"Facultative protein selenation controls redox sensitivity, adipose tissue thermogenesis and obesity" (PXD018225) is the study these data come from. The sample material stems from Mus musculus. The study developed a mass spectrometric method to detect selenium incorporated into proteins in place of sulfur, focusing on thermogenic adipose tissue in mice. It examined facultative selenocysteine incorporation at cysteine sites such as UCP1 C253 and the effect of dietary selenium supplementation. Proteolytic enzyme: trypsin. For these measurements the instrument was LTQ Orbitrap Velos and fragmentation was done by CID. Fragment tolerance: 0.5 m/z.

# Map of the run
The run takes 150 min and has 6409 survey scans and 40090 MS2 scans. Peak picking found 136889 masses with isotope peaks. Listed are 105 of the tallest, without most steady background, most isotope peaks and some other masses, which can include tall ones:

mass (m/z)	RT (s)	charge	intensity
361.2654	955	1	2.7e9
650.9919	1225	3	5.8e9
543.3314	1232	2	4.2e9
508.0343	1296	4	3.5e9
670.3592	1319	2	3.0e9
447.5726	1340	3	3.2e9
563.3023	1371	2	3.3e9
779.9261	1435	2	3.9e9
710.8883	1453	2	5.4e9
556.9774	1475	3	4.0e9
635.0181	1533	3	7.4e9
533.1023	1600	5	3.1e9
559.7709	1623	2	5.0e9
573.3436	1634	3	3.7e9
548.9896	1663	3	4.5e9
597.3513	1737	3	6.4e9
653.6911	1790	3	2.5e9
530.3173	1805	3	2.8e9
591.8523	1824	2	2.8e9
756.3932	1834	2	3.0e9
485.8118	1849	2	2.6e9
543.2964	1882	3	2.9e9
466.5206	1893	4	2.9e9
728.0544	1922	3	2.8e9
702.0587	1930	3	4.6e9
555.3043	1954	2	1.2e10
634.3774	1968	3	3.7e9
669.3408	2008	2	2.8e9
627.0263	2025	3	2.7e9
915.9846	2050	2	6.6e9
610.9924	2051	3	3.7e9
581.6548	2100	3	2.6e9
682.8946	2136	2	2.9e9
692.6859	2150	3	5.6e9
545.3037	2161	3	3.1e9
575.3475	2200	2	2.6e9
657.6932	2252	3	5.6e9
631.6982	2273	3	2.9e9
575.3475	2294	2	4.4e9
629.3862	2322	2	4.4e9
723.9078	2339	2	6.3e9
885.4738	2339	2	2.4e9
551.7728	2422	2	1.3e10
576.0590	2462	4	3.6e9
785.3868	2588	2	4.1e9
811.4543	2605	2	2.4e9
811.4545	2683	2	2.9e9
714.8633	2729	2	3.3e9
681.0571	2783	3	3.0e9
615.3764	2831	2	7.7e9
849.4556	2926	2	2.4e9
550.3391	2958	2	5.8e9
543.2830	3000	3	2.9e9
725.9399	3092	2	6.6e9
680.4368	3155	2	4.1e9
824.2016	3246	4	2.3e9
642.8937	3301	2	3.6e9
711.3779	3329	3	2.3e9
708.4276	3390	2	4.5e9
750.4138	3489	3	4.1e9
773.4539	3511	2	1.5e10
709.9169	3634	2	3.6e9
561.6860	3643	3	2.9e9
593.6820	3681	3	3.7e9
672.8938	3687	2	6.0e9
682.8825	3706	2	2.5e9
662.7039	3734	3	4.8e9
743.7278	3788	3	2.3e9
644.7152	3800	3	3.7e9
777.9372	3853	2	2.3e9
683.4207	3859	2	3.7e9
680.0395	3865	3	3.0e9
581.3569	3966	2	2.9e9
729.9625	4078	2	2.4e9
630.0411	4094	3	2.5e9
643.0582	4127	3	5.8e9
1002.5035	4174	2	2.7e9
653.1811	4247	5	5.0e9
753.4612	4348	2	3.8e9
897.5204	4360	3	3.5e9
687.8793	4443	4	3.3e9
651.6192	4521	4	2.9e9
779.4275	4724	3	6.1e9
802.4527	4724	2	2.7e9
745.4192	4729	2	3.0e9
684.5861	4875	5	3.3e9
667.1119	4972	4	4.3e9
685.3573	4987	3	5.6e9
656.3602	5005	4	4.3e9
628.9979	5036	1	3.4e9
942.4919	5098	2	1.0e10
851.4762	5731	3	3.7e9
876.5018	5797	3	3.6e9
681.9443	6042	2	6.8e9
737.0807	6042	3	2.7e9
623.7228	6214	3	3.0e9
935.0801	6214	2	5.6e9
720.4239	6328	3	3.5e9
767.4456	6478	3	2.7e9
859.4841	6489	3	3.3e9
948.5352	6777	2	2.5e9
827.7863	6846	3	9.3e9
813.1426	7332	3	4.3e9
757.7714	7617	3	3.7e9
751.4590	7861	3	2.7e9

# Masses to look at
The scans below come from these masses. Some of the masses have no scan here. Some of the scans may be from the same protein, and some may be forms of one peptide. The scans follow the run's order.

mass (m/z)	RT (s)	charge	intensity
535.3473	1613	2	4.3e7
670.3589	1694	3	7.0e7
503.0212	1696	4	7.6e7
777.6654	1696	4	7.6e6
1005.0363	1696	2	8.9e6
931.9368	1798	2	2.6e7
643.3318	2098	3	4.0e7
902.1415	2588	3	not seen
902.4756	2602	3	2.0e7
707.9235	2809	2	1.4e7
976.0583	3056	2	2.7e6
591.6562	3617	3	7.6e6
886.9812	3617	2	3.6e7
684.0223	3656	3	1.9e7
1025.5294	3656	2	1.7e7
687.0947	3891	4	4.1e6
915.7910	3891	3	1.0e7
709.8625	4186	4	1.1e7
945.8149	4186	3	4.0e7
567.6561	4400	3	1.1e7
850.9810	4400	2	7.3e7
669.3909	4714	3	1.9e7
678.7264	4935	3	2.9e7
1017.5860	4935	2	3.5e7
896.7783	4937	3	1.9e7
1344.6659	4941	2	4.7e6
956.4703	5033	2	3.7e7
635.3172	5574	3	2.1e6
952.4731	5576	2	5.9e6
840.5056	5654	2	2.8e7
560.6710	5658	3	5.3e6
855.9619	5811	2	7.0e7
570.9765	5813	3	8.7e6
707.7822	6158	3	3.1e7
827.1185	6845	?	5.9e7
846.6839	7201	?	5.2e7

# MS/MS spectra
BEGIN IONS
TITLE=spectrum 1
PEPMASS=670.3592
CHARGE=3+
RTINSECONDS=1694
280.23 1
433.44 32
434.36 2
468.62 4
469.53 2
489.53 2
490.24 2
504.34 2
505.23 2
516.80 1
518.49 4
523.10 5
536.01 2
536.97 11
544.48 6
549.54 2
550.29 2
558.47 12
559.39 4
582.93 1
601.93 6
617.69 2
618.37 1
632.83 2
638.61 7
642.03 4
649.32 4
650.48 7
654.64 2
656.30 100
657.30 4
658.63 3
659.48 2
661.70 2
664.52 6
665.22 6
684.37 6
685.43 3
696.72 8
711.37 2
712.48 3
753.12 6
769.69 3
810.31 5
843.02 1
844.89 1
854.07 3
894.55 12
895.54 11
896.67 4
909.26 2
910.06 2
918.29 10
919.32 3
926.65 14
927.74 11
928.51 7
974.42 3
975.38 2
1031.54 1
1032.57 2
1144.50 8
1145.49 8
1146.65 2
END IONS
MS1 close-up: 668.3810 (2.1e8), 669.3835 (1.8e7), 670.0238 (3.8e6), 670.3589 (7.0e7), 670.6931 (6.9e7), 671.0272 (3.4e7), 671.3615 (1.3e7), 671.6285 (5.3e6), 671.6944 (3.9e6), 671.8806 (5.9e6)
Peaks accounted for:
974.42 y7
536.97 y8++
1144.50 y9
433.44 b3++
518.49 b5++
753.12 b8++
918.29 b11++
975.38 y7 13C
Candidate peptides:
1. (tmt)-K(tmt)YDAVC(nem)QINSER, probability 99%

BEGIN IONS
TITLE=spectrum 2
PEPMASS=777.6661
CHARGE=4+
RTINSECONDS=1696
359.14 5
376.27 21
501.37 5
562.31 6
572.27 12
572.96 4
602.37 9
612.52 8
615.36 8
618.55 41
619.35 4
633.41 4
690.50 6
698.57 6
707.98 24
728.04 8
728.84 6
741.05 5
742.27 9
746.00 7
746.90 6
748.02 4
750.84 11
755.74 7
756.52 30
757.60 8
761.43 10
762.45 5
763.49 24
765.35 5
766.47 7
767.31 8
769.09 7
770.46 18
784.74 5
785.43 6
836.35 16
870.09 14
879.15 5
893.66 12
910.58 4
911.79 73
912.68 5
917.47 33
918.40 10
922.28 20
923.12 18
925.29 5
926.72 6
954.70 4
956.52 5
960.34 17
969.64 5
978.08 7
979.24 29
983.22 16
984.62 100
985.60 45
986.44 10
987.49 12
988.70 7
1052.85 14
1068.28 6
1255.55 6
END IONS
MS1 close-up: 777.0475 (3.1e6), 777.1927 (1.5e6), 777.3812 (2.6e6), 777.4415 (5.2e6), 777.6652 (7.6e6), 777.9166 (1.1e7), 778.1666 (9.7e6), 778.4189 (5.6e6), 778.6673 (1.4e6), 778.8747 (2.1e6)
Peaks accounted for:
376.27 y1
562.31 y3
633.41 y4
690.50 y5
761.43 y6
987.49 y8
572.27 y9++
618.55 y16+++
836.35 y22+++
870.09 y23+++
893.66 y24+++
917.47 y25+++
359.14 b1
501.37 b3
602.37 b4
770.46 b6
956.52 b7
983.22 b17++
911.79 b25+++
615.36 y4-H2O
707.98 y12++ or b18+++
762.45 y6 13C
Candidate peptides:
1. (tmt)-EAATPAWGLEQRPGAAERPEAGAADK(tmt), probability 99%

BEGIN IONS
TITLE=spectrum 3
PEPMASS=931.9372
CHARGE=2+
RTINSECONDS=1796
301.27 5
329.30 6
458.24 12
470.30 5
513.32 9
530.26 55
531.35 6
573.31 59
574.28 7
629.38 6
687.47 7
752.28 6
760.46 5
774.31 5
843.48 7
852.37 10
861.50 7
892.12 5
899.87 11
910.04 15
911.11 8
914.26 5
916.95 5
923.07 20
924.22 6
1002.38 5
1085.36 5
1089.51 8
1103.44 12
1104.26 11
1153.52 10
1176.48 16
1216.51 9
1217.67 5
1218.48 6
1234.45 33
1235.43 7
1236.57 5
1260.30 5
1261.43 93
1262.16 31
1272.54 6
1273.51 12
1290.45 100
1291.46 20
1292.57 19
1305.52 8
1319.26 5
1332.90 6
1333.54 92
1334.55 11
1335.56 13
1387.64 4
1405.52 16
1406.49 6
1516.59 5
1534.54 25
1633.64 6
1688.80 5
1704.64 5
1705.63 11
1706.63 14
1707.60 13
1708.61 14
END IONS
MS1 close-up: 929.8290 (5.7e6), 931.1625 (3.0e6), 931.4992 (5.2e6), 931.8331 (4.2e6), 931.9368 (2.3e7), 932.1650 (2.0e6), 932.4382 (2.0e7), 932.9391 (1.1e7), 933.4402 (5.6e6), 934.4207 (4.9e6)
Peaks accounted for:
530.26 y6
629.38 y7
760.46 y8
861.50 y9
1089.51 y10
1176.48 y11
1290.45 y12
1405.52 y13
1534.54 y14
329.30 b1
458.24 b2
573.31 b3
687.47 b4
774.31 b5
1002.38 b6
1103.44 b7
1234.45 b8
1333.54 b9
1688.80 b14
843.48 y9-H2O
1272.54 y12-H2O
1273.51 y12-NH3
1387.64 y13-H2O
1516.59 y14-H2O
1085.36 b7-H2O
1216.51 b8-H2O
301.27 a1
1305.52 a9
923.07 precursor-H2O++
531.35 y6 13C
574.28 b3 13C
1217.67 b8-H2O 13C
1235.43 b8 13C
1291.46 y12 13C
1334.55 b9 13C
1406.49 y13 13C
Candidate peptides:
1. (tmt)-VEDNSC(nem)TMVPGGGSR, probability 99%

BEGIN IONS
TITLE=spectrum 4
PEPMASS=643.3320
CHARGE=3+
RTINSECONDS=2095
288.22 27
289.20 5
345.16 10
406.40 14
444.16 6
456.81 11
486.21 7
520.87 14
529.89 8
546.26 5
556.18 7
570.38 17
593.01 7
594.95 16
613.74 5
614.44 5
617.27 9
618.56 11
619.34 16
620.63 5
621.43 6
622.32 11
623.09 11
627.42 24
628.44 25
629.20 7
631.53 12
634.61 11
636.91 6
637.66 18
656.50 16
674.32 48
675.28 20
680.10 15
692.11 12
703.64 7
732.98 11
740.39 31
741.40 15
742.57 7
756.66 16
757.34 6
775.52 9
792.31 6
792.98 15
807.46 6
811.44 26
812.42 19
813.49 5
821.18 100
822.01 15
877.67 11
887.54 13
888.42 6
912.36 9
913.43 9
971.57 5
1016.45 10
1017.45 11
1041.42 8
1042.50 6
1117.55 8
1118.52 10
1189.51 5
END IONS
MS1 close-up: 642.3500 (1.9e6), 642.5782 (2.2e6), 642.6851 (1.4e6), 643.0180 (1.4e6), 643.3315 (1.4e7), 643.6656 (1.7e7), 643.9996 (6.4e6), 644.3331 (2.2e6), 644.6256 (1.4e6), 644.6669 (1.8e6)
Peaks accounted for:
288.22 y2
546.26 y4
617.27 y5
674.32 y6
811.44 y7
406.40 y7++
912.36 y8
456.81 y8++
1041.42 y9
594.95 y10++
792.31 y14++
345.16 b1
556.18 b3
627.42 b4
740.39 b5
887.54 b6
1016.45 b7
1117.55 b8
656.50 b10++
692.11 b11++
756.66 b12++
821.18 b13++
877.67 b14++
637.66 precursor-H2O+++
675.28 y6 13C
741.40 b5 13C
888.42 b6 13C
1042.50 y9 13C
Candidate peptides:
1. (tmt)-DPNALFETHGAEEIR, probability 99%

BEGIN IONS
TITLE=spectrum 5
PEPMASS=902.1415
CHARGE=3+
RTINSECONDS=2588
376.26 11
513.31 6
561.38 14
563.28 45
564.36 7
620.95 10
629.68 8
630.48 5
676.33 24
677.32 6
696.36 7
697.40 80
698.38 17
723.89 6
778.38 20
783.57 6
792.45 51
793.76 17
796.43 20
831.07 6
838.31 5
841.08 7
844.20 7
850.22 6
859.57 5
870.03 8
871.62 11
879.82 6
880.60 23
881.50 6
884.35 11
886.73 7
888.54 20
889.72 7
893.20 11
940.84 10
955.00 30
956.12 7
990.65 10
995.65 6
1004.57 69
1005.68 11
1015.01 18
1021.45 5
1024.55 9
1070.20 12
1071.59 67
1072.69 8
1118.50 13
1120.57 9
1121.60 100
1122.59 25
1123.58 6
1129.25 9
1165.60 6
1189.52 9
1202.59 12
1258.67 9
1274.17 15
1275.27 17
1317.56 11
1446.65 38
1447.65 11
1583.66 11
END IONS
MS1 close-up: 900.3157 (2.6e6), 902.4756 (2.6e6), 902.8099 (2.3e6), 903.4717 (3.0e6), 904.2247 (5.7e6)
Peaks accounted for:
376.26 y1
513.31 y2
697.40 y4
796.43 y5
1024.55 y7
1121.60 y8
561.38 y8++
1258.67 y9
793.76 y12++
1015.01 y16++
1071.59 y17++
1129.25 y18++
1202.59 y19++
563.28 b3
676.33 b4
888.54 b6
1118.50 b8
1189.52 b9
1317.56 b10
1446.65 b11
723.89 b11++
1583.66 b12
792.45 b12++
841.08 b13++
955.00 b15++
1004.57 b16++
778.38 y5-H2O
783.57 b12-H2O++
995.65 b16-H2O++
564.36 b3 13C
677.32 b4 13C
698.38 y4 13C
889.72 b6 13C
1122.59 y8 13C
1447.65 b11 13C
Candidate peptides:
1. (tmt)-AFDLPDTEAQEHPEVVPSHK(tmt), probability 99%

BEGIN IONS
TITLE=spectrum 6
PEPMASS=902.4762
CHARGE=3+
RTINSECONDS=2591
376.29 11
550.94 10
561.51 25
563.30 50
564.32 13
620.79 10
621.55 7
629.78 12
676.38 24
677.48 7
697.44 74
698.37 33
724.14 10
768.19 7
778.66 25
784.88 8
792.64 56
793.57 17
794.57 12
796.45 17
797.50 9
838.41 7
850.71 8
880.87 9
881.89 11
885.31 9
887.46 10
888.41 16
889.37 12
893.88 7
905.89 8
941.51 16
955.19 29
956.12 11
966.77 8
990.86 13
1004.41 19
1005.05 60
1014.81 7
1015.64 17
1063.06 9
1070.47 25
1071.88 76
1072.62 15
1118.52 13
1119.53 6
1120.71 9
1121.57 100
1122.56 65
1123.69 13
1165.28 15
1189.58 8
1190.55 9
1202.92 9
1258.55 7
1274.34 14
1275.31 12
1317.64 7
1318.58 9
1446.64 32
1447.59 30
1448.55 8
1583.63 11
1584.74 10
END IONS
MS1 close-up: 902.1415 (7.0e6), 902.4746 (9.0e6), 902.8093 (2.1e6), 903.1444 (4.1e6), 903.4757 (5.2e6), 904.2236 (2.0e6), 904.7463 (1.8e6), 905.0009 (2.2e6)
Peaks accounted for:
376.29 y1
697.44 y4
796.45 y5
1121.57 y8
561.51 y8++
1258.55 y9
629.78 y9++
966.77 y15++
1014.81 y16++
1071.88 y17++
1202.92 y19++
563.30 b3
676.38 b4
888.41 b6
1118.52 b8
1189.58 b9
1317.64 b10
1446.64 b11
724.14 b11++
1583.63 b12
792.64 b12++
905.89 b14++
955.19 b15++
1004.41 b16++
1165.28 b19++
784.88 y12-H2O++
564.32 b3 13C
677.48 b4 13C
698.37 y4 13C
797.50 y5 13C
889.37 b6 13C
1119.53 b8 13C
1122.56 y8 13C
1447.59 b11 13C
1584.74 b12 13C
Candidate peptides:
1. (tmt)-AFDLPDTEAQEHPEVVPSHK(tmt) picked at isotope +1, probability 95%

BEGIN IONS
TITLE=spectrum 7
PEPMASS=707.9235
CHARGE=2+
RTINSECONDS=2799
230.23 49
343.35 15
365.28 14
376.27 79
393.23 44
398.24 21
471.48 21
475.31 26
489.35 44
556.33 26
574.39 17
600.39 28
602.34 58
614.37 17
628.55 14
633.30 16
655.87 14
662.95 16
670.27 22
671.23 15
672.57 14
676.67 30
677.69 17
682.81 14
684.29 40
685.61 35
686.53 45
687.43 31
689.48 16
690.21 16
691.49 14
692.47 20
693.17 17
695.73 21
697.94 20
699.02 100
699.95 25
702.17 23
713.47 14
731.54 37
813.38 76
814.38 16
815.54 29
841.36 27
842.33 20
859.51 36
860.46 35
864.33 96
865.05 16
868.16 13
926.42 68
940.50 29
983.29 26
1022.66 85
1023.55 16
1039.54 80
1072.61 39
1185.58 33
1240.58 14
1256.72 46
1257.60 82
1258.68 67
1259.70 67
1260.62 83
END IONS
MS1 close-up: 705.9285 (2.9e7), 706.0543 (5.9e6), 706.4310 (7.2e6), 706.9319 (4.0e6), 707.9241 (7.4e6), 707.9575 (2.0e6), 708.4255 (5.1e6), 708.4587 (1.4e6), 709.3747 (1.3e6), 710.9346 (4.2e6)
Peaks accounted for:
376.27 y1
489.35 y2
602.34 y3
731.54 y4
859.51 y5
1022.66 y6
393.23 b1
556.33 b2
684.29 b3
813.38 b4
926.42 b5
1039.54 b6
713.47 y4-H2O
365.28 a1
699.02 precursor-H2O++
814.38 b4 13C
1023.55 y6 13C
Candidate peptides:
1. (tmt)-YYQELLK(tmt), probability 99%

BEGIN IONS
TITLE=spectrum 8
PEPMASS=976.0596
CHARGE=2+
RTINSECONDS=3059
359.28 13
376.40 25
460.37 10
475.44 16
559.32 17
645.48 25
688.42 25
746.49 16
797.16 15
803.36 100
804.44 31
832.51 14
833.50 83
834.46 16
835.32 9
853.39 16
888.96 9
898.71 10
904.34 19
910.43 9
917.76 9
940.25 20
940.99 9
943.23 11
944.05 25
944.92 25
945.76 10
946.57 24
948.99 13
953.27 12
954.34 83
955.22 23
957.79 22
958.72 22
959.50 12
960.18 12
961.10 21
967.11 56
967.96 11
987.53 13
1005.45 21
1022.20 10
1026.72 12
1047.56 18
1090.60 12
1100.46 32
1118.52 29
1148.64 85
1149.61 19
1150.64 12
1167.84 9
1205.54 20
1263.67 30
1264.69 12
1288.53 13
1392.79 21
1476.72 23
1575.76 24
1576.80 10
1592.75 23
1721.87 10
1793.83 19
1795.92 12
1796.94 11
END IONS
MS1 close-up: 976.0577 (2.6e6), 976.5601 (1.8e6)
Peaks accounted for:
475.44 y2
645.48 y4
746.49 y5
833.50 y6
946.57 y7
1047.56 y8
1148.64 y9
1263.67 y10
1392.79 y11
1592.75 y13
797.16 y13++
559.32 b3
688.42 b4
803.36 b5
904.34 b6
1005.45 b7
1118.52 b8
1205.54 b9
1476.72 b12
1575.76 b13
987.53 b7-H2O
1100.46 b8-H2O
1288.53 b10-H2O
359.28 b1 or y1-NH3
967.11 precursor-H2O++
804.44 b5 13C
834.46 y6 13C
1149.61 y9 13C
1264.69 y10 13C
1576.80 b13 13C
Candidate peptides:
1. (tmt)-ETVEDTTISTGLVK(tmt), probability 99%

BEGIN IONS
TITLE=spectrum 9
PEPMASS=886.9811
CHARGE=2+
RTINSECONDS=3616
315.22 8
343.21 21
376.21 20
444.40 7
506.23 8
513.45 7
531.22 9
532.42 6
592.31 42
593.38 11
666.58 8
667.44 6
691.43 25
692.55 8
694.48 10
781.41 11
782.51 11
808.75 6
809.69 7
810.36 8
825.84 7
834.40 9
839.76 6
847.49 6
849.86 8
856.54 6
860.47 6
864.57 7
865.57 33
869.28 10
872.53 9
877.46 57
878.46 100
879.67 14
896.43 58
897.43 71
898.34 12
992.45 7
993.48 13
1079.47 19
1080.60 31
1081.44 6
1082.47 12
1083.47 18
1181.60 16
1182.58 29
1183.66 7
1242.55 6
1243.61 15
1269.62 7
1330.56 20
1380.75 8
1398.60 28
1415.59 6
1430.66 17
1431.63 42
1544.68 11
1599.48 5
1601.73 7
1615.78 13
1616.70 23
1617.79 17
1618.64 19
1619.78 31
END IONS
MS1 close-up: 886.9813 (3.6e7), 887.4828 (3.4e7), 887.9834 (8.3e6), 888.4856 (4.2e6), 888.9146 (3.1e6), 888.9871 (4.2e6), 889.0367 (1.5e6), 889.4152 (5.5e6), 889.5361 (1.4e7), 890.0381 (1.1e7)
Peaks accounted for:
376.21 y1
592.31 y3
691.43 y4
877.46 y5
992.45 y6
1079.47 y7
1242.55 y8
1430.66 y10
343.21 b1
444.40 b2
531.22 b3
694.48 b4
781.41 b5
896.43 b6
1082.47 b7
1181.60 b8
860.47 y5-NH3
315.22 a1
593.38 y3 13C
692.55 y4 13C
Candidate peptides:
1. (tmt)-LTSYSDWVSEK(tmt), probability 99%

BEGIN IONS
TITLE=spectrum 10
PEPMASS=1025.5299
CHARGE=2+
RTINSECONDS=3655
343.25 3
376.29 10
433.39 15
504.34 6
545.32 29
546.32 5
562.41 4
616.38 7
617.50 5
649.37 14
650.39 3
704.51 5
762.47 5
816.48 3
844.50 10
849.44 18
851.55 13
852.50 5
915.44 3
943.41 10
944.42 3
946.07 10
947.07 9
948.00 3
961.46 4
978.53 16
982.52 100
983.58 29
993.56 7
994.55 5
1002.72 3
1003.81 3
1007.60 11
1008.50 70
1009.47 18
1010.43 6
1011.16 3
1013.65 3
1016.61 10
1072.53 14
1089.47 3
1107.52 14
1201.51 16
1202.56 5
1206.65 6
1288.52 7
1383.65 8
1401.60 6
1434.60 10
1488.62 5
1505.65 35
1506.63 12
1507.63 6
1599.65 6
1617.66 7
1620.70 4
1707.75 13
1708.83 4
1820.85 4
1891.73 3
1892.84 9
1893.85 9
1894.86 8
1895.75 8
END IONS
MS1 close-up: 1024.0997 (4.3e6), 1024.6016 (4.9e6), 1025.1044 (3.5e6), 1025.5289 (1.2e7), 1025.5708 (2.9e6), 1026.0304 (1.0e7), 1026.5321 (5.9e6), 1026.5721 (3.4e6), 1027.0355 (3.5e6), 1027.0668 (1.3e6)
Peaks accounted for:
376.29 y1
433.39 y2
562.41 y3
649.37 y4
762.47 y5
849.44 y6
978.53 y7
1107.52 y8
1206.65 y9
1434.60 y10
1505.65 y11
1620.70 y12
1707.75 y13
343.25 b1
545.32 b3
616.38 b4
844.50 b5
943.41 b6
1072.53 b7
1201.51 b8
1288.52 b9
1401.60 b10
1617.66 b12
961.46 y7-NH3
1089.47 y8-H2O
1383.65 b10-H2O
1599.65 b12-H2O
816.48 a5
915.44 a6
1016.61 precursor-H2O++
546.32 b3 13C
650.39 y4 13C
944.42 b6 13C
1202.56 b8 13C
1506.63 y11 13C
1708.83 y13 13C
Candidate peptides:
1. (tmt)-LSDAC(nem)VEESISEGK(tmt), probability 99%

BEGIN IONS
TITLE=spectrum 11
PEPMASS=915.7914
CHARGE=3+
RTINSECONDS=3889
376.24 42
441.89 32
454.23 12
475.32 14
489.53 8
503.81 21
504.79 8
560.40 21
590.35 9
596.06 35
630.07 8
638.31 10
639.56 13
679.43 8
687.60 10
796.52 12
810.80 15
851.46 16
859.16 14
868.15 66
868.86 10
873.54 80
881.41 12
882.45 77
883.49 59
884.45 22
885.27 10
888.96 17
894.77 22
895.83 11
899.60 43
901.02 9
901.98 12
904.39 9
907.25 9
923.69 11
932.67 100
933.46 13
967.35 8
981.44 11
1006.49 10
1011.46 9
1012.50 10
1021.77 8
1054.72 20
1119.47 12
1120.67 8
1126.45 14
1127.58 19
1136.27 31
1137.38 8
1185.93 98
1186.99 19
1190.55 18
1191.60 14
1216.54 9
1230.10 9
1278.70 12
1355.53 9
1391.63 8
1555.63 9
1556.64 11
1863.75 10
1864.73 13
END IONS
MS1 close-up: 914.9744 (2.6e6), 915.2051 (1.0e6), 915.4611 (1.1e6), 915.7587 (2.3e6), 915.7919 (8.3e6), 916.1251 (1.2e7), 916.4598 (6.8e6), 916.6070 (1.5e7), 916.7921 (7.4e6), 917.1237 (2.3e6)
Peaks accounted for:
376.24 y1
475.32 y2
638.31 y3
882.45 y5
441.89 y5++
1011.46 y6
1126.45 y7
1555.63 y10
679.43 b4
454.23 b5++
1006.49 b6
503.81 b6++
1119.47 b7
560.40 b7++
1190.55 b8
596.06 b8++
639.56 b9++
1391.63 b10
810.80 b11++
868.15 b12++
1863.75 b13
932.67 b13++
981.44 b14++
1054.72 b15++
1136.27 b16++
1185.93 b17++
630.07 b9-H2O++
1191.60 b8 13C
1556.64 y10 13C
1864.73 b13 13C
Candidate peptides:
1. (tmt)-QAHLC(nem)VLASNC(nem)DEPM(ox)YVK(tmt), probability 99%

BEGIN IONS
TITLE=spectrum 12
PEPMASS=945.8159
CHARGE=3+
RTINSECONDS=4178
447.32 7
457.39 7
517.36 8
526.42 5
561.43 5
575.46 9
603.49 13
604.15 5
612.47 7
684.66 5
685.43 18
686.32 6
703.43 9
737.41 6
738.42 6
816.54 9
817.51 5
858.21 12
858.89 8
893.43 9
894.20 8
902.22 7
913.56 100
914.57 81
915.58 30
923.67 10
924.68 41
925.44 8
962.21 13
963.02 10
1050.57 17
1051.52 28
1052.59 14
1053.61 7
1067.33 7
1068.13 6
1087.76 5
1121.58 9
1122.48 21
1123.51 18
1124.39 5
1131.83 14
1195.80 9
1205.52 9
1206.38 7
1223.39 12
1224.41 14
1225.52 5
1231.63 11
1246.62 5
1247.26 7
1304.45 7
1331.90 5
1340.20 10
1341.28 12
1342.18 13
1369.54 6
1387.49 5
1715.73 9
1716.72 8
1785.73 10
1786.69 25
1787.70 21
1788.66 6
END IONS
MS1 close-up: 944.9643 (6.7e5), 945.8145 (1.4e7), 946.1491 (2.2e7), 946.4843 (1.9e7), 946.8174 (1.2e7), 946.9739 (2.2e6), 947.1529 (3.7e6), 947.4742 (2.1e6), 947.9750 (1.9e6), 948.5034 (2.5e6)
Peaks accounted for:
447.32 y2
575.46 y3
703.43 y4
816.54 y5
913.56 y6
457.39 y6++
1050.57 y7
1121.58 y8
561.43 y8++
1051.52 b5
1122.48 b6
1223.39 b7
737.41 b9++
1785.73 b12
962.21 b13++
685.43 y4-H2O
1205.52 b7-H2O
1369.54 b8-NH3
893.43 b12++ or y14++
686.32 y4-H2O 13C
817.51 y5 13C
1052.59 b5 13C
1123.51 b6 13C
1206.38 b7-H2O 13C
Candidate peptides:
1. (tmt)-DWC(nem)YEATYSQLAHPIQQAK(tmt), probability 99%

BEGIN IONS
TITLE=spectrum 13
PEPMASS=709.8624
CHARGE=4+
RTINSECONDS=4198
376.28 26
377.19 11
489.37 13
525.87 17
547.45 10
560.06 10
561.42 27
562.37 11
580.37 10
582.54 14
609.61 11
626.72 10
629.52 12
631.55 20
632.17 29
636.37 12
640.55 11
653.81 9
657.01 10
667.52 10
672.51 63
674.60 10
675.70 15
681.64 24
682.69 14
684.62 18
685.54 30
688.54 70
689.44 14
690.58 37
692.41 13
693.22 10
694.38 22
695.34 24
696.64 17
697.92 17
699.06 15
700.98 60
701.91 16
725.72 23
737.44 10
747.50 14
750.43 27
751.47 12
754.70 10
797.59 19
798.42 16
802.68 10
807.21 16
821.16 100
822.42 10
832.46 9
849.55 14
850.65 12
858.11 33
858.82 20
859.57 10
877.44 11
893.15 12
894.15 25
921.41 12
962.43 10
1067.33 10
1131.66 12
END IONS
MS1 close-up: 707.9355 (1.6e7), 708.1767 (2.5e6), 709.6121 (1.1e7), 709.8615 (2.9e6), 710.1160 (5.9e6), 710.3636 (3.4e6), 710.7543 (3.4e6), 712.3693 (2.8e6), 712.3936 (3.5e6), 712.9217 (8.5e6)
Peaks accounted for:
376.28 y1
725.72 y11++
807.21 y12++
893.15 y14++
737.44 b9++
1067.33 b15++
685.54 y4-H2O
Candidate peptides:
1. (tmt)-DWC(nem)YEATYSQLAHPIQQAK(tmt) picked at isotope +1, probability 15%
2. (tmt)-SLDFC(nem)YGNEDLTFSISEAIK(tmt) picked at isotope +1, probability 10%
3. (tmt)-DWC(nem)YEATYSQ(deam)LAHPIQQAK(tmt), probability 5%
4. anything else, probability 70%

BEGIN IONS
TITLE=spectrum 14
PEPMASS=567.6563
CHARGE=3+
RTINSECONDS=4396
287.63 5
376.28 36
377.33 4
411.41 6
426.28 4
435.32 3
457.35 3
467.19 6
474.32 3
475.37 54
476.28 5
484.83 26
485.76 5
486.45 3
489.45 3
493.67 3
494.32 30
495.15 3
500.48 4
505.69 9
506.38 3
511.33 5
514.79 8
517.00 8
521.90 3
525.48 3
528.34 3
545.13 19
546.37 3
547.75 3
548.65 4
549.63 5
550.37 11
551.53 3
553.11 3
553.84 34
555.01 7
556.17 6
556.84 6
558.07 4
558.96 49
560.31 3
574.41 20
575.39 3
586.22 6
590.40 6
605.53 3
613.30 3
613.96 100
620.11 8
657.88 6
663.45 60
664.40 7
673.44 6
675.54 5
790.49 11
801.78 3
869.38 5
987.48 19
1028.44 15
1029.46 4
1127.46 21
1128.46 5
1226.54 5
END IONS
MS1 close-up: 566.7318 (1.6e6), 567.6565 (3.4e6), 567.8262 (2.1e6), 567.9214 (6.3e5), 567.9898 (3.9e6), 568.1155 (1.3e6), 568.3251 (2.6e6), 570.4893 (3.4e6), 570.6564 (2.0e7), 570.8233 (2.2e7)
Peaks accounted for:
376.28 y1
475.37 y2
574.41 y3
673.44 y4
1028.44 b6
514.79 b6++
1127.46 b7
1226.54 b8
613.96 b8++
663.45 b9++
505.69 b6-H2O++
377.33 y1 13C
476.28 y2 13C
575.39 y3 13C
1029.46 b6 13C
1128.46 b7 13C
Candidate peptides:
1. (tmt)-VVGC(nem)SC(nem)VVVK(tmt), probability 99%

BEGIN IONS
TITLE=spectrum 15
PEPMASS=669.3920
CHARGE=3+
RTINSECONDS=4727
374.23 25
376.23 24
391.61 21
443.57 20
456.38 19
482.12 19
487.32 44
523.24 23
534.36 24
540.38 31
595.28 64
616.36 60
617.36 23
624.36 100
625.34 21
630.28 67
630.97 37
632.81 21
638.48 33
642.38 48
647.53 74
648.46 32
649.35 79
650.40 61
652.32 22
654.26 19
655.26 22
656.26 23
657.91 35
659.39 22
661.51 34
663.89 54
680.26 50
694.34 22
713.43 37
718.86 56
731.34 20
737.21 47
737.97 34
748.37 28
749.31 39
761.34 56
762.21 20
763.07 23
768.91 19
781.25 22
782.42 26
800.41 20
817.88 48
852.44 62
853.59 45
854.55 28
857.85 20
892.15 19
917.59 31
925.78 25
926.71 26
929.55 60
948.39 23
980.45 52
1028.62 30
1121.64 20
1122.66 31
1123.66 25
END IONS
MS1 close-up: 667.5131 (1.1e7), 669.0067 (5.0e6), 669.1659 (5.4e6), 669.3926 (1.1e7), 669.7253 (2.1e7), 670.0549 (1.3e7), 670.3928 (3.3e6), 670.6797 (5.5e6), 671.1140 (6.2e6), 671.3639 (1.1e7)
Peaks accounted for:
376.23 y1
534.36 y3
649.35 y4
748.37 y5
624.36 b4
852.44 b5
1121.64 b8
630.28 b9++
737.21 b11++
731.34 y5-NH3
625.34 b4 13C
Candidate peptides:
1. (tmt)-APIIC(nem)VLGHVDTGK(tmt), probability 99%

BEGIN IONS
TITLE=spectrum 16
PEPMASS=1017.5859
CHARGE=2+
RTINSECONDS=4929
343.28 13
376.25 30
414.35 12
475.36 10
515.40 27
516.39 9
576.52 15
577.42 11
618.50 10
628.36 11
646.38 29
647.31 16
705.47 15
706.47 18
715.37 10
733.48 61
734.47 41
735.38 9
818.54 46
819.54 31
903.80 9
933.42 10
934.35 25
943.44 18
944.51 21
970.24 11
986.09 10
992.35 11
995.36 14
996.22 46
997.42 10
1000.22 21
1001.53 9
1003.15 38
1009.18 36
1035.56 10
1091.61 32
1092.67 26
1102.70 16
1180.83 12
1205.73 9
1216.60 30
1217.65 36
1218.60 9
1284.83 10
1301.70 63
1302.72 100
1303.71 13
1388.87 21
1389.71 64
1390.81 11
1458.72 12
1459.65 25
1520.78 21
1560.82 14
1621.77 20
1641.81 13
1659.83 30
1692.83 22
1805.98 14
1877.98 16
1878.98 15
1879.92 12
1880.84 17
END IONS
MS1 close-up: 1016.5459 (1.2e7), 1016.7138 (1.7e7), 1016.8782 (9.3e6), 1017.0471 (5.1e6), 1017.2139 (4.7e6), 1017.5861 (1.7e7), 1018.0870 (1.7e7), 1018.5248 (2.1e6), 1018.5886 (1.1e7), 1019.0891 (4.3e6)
Peaks accounted for:
376.25 y1
475.36 y2
576.52 y3
705.47 y4
818.54 y5
933.42 y6
1091.61 y8
1301.70 y10
1388.87 y11
343.28 b1
414.35 b2
515.40 b3
646.38 b4
733.48 b5
943.44 b7
1216.60 b10
1458.72 b12
628.36 b4-H2O
715.37 b5-H2O
516.39 b3 13C
1092.67 y8 13C
Candidate peptides:
1. (tmt)-LATMSPIGTDLETVK(tmt), probability 99%

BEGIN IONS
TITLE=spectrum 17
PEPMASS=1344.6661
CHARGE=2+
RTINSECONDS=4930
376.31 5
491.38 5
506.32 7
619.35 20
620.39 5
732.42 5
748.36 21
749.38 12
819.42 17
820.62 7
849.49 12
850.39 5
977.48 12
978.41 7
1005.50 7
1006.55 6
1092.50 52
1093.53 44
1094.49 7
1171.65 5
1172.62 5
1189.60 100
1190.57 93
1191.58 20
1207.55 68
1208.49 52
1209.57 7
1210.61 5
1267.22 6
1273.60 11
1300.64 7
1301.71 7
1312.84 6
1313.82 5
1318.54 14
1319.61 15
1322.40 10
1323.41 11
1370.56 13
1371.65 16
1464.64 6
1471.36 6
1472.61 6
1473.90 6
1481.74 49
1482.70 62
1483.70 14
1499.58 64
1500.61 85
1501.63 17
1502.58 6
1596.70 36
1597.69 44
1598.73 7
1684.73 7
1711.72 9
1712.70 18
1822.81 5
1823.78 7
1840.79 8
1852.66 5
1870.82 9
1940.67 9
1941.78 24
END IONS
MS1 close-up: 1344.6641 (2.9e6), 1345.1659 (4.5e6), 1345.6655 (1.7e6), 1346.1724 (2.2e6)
Peaks accounted for:
376.31 y1
491.38 y2
732.42 y4
819.42 y5
1005.50 y6
1189.60 y8
1318.54 y9
1481.74 y10
1596.70 y11
1711.72 y12
1940.67 y14
506.32 b2
748.36 b4
849.49 b5
977.48 b6
1207.55 b8
1370.56 b9
1499.58 b10
1171.65 y8-H2O
1300.64 y9-H2O
1464.64 y10-NH3
1822.81 y13-NH3
1482.70 b10-NH3
1852.66 b13-NH3
619.35 y3 or b3
1092.50 y7 or b7
749.38 b4 13C
820.62 y5 13C
850.39 b5 13C
978.41 b6 13C
1190.57 y8 13C
1208.49 b8 13C
1319.61 y9 13C
1483.70 b10-NH3 13C
1597.69 y11 13C
1823.78 y13-NH3 13C
Candidate peptides:
1. (tmt)-EFLETQDDYEPSWSLQDK(tmt), probability 99%

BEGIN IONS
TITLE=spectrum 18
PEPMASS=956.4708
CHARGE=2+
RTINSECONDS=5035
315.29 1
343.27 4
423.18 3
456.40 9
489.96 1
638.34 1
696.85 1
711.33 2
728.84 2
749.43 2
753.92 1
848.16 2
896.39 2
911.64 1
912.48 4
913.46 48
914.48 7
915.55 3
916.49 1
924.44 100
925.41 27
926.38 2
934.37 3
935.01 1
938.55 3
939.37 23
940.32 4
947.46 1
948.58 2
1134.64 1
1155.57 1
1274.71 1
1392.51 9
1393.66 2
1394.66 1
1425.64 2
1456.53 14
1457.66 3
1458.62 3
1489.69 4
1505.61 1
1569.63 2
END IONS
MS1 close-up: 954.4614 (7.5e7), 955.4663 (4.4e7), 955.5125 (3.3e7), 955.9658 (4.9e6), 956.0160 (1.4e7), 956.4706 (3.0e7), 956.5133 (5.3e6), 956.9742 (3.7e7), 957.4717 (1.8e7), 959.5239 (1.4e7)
Peaks accounted for:
423.18 y3
1456.53 y12
1569.63 y13
343.27 b1
456.40 b2
1489.69 b11
1457.66 y12 13C
Candidate peptides:
1. (tmt)-IIPGFM(ox)C(nem)QGGDFTR, probability 90%

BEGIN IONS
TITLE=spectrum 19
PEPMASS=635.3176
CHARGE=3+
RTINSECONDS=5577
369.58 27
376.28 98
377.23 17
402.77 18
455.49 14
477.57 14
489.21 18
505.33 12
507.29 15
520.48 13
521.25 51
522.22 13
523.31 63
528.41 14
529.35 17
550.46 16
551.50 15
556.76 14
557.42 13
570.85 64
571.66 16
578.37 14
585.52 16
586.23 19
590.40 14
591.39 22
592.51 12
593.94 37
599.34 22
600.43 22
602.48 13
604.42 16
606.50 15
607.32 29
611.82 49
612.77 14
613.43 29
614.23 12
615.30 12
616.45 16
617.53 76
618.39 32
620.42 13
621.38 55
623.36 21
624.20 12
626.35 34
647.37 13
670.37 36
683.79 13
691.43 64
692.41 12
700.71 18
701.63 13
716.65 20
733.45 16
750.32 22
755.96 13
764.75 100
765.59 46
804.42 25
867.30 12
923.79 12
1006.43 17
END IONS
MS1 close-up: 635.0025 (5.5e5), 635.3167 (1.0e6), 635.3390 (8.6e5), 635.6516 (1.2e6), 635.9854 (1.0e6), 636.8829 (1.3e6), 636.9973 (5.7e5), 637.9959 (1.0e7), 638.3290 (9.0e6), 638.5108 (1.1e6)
Peaks accounted for:
376.28 y1
523.31 y2
670.37 y3
489.21 b3
804.42 b6
402.77 b6++
1006.43 b8
617.53 b9++
691.43 b10++
764.75 b11++
505.33 y2-H2O
586.23 b4 or y7++
377.23 y1 13C
Candidate peptides:
1. (tmt)-GSDPFASDC(nem)FFK(tmt), probability 99%

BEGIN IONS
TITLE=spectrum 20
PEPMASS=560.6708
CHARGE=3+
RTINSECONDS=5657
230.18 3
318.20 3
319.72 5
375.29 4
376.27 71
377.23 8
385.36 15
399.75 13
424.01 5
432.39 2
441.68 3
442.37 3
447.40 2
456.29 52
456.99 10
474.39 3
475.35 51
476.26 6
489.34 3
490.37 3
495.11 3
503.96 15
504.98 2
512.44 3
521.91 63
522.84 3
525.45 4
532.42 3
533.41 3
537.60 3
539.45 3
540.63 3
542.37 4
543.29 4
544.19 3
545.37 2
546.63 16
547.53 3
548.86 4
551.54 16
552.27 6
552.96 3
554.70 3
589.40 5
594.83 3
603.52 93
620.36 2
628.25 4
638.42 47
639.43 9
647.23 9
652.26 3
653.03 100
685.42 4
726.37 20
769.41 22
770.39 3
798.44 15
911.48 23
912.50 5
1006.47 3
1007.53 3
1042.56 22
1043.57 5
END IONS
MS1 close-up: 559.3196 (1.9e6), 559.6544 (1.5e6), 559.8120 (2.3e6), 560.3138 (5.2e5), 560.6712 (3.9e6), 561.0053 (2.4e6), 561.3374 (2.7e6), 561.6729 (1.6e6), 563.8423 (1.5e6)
Peaks accounted for:
376.27 y1
475.35 y2
638.42 y3
319.72 y3++
769.41 y4
385.36 y4++
685.42 b5
798.44 b6
399.75 b6++
911.48 b7
456.29 b7++
1042.56 b8
521.91 b8++
603.52 b9++
653.03 b10++
620.36 y3-H2O
377.23 y1 13C
476.26 y2 13C
639.43 y3 13C
770.39 y4 13C
912.50 b7 13C
1043.57 b8 13C
Candidate peptides:
1. (tmt)-NGIGNLLMYVK(tmt), probability 99%

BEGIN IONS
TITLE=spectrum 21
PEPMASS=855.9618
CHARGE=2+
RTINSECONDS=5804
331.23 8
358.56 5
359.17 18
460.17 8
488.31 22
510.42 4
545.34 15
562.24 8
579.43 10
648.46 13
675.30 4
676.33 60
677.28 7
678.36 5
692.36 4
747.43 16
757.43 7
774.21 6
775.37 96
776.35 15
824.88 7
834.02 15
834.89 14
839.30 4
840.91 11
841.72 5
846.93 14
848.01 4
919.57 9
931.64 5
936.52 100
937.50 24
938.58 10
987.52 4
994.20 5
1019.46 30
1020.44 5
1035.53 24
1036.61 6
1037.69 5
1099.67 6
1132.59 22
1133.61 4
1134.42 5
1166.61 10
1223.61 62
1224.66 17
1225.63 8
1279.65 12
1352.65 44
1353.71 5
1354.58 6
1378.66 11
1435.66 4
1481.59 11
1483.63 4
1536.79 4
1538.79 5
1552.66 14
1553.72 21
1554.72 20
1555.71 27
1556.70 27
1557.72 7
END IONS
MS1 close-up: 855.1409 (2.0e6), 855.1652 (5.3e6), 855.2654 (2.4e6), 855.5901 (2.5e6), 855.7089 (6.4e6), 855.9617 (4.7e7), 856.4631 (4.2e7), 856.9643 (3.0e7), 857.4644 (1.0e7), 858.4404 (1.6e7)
Peaks accounted for:
579.43 y5
692.36 y6
936.52 y8
1035.53 y9
1166.61 y10
1223.61 y11
1352.65 y12
359.17 b1
488.31 b2
545.34 b3
676.33 b4
775.37 b5
1019.46 b7
1132.59 b8
1279.65 b9
1378.66 b10
1435.66 b11
1536.79 b12
562.24 y5-NH3
675.30 y6-NH3
919.57 y8-NH3
757.43 b5-H2O
331.23 a1
460.17 a2
747.43 a5
846.93 precursor-H2O++
677.28 b4 13C
776.35 b5 13C
937.50 y8 13C
1020.44 b7 13C
1036.61 y9 13C
1133.61 b8 13C
1224.66 y11 13C
1353.71 y12 13C
Candidate peptides:
1. (tmt)-EEGMVPFIFVGTR, probability 99%

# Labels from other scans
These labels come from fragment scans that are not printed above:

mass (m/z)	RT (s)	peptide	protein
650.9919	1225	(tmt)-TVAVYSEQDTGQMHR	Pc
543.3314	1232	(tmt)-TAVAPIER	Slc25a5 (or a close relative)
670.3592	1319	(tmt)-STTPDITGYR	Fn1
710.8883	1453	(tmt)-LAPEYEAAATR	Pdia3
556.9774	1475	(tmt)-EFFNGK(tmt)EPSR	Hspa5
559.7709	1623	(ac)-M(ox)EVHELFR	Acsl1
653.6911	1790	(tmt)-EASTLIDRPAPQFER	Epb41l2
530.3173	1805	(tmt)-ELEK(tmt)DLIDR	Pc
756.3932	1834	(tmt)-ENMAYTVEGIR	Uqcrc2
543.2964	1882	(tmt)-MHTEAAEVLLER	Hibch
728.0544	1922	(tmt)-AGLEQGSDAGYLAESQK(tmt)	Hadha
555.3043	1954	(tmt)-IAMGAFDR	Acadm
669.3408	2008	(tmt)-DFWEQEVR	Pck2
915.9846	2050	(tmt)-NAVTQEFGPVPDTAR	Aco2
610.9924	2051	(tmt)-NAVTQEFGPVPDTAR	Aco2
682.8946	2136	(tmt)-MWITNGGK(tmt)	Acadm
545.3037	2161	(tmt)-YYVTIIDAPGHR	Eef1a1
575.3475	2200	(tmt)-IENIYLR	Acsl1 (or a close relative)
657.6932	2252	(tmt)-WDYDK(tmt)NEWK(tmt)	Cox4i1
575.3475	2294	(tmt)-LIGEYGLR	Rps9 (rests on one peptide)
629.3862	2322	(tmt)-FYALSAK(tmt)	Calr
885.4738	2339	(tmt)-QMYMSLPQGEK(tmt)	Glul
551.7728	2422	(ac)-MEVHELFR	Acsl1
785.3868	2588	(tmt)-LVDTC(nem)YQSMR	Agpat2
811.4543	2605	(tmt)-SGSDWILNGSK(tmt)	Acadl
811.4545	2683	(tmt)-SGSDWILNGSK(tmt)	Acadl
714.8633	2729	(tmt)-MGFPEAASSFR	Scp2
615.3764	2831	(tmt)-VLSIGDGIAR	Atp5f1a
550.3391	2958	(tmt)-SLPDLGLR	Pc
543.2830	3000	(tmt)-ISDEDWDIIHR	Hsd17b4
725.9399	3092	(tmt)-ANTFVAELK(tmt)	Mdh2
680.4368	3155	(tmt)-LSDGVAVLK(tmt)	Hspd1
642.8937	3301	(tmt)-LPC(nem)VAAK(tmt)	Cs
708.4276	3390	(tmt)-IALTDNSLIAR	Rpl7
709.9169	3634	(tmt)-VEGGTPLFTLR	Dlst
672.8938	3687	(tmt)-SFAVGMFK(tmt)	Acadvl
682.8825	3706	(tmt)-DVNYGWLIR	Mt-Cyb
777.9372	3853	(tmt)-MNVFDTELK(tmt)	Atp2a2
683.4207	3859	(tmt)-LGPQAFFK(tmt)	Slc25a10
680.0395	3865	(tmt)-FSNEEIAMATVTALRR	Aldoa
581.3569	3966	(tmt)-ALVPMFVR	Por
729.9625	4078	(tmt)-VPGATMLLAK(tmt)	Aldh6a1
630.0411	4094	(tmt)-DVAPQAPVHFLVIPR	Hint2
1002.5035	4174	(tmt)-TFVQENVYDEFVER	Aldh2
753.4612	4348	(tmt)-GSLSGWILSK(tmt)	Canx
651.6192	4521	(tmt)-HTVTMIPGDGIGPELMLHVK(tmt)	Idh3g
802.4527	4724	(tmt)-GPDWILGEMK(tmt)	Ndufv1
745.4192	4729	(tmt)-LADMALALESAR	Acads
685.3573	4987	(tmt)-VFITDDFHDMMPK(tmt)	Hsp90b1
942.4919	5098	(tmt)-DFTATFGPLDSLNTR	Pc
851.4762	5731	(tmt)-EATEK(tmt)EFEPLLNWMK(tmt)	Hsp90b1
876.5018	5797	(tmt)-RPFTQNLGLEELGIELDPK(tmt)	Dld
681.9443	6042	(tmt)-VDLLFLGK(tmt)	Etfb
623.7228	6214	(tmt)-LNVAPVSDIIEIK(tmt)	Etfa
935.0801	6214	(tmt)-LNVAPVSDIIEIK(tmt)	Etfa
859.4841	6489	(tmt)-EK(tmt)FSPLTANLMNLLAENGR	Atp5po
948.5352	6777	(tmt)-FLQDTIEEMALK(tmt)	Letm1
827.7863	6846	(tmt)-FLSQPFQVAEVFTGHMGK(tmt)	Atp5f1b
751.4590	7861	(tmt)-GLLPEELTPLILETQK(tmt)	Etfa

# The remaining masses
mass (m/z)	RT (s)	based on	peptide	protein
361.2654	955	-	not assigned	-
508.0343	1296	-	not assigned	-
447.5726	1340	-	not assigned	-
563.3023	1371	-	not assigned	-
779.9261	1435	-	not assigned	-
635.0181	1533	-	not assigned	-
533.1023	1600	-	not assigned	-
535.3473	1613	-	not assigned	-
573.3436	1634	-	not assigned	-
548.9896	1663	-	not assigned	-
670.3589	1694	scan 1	(tmt)-K(tmt)YDAVC(nem)QINSER	Dst
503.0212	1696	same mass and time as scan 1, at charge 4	(tmt)-K(tmt)YDAVC(nem)QINSER	Dst
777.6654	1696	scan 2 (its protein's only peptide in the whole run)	(tmt)-EAATPAWGLEQRPGAAERPEAGAADK(tmt)	Custos (rests on one peptide)
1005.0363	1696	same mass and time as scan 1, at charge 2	(tmt)-K(tmt)YDAVC(nem)QINSER	Dst
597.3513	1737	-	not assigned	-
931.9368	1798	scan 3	(tmt)-VEDNSC(nem)TMVPGGGSR	Dst
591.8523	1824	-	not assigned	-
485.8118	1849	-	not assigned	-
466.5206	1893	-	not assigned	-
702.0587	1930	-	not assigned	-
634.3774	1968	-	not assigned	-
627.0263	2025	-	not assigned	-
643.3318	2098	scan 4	(tmt)-DPNALFETHGAEEIR	Cog1
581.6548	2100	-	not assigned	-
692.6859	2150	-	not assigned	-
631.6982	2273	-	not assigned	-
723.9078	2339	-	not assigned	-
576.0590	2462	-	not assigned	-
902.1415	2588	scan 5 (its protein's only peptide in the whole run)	(tmt)-AFDLPDTEAQEHPEVVPSHK(tmt)	Clcc1 (rests on one peptide)
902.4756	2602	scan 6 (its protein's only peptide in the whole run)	(tmt)-AFDLPDTEAQEHPEVVPSHK(tmt) picked at isotope +1	Clcc1 (rests on one peptide)
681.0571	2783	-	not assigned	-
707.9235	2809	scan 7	(tmt)-YYQELLK(tmt)	Dst
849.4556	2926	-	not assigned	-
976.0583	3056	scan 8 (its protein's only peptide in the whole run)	(tmt)-ETVEDTTISTGLVK(tmt)	Bod1l (rests on one peptide)
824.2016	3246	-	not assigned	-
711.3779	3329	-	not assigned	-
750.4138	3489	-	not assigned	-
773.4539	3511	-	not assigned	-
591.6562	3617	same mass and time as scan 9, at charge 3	(tmt)-LTSYSDWVSEK(tmt)	Dst
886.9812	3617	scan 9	(tmt)-LTSYSDWVSEK(tmt)	Dst
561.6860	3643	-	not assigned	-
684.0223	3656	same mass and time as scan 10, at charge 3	(tmt)-LSDAC(nem)VEESISEGK(tmt)	Dst
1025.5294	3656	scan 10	(tmt)-LSDAC(nem)VEESISEGK(tmt)	Dst
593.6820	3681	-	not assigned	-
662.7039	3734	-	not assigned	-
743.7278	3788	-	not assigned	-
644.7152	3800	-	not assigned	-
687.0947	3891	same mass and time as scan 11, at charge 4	(tmt)-QAHLC(nem)VLASNC(nem)DEPM(ox)YVK(tmt)	Rps12
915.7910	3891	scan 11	(tmt)-QAHLC(nem)VLASNC(nem)DEPM(ox)YVK(tmt)	Rps12
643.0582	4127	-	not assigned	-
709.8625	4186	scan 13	(tmt)-DWC(nem)YEATYSQLAHPIQQAK(tmt) picked at isotope +1 (only a guess)	Timm44, if the peptide is right
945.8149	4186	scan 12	(tmt)-DWC(nem)YEATYSQLAHPIQQAK(tmt)	Timm44
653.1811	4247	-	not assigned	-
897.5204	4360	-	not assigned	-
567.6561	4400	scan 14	(tmt)-VVGC(nem)SC(nem)VVVK(tmt)	Rps12
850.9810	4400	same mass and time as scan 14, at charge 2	(tmt)-VVGC(nem)SC(nem)VVVK(tmt)	Rps12
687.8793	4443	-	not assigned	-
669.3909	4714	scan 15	(tmt)-APIIC(nem)VLGHVDTGK(tmt)	Eif5b
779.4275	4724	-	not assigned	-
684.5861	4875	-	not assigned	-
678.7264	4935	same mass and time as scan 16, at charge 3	(tmt)-LATMSPIGTDLETVK(tmt)	Dst
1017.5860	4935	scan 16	(tmt)-LATMSPIGTDLETVK(tmt)	Dst
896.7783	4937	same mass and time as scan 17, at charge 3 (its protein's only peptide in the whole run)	(tmt)-EFLETQDDYEPSWSLQDK(tmt)	Arfgap1 (rests on one peptide)
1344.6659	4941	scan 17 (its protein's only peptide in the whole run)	(tmt)-EFLETQDDYEPSWSLQDK(tmt)	Arfgap1 (rests on one peptide)
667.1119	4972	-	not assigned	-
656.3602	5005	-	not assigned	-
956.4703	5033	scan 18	(tmt)-IIPGFM(ox)C(nem)QGGDFTR	Ppia
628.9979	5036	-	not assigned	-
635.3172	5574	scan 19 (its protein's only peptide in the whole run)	(tmt)-GSDPFASDC(nem)FFK(tmt)	Eps15 (rests on one peptide)
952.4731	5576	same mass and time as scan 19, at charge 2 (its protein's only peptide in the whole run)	(tmt)-GSDPFASDC(nem)FFK(tmt)	Eps15 (rests on one peptide)
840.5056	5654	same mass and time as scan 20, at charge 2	(tmt)-NGIGNLLMYVK(tmt)	Cog1
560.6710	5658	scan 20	(tmt)-NGIGNLLMYVK(tmt)	Cog1
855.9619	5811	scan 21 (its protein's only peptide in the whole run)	(tmt)-EEGMVPFIFVGTR	Fxr2 (rests on one peptide)
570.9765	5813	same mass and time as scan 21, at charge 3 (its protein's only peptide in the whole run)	(tmt)-EEGMVPFIFVGTR	Fxr2 (rests on one peptide)
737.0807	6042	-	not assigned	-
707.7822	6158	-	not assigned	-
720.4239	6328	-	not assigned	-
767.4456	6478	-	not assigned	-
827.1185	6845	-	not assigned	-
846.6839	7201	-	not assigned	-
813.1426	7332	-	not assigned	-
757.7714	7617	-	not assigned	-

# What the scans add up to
- Scans 1, 3, 7, 9, 10 and 16: 6 peptides of Dystonin (Dst, Q91ZU6). These scans cover residues 1046-1052, 2321-2335, 2975-2988, 3448-3458, 5739-5750 and 6112-6126 of its 7393 residues.
- Scans 4 and 20: 2 peptides of Conserved oligomeric Golgi complex subunit 1 (Cog1, Q9Z160). These scans cover residues 17-31 and 363-373 of its 980 residues.
- Scans 11 and 14: 2 peptides of Small ribosomal subunit protein eS12 (Rps12, P63323). These scans cover residues 46-63 and 103-112 of its 132 residues.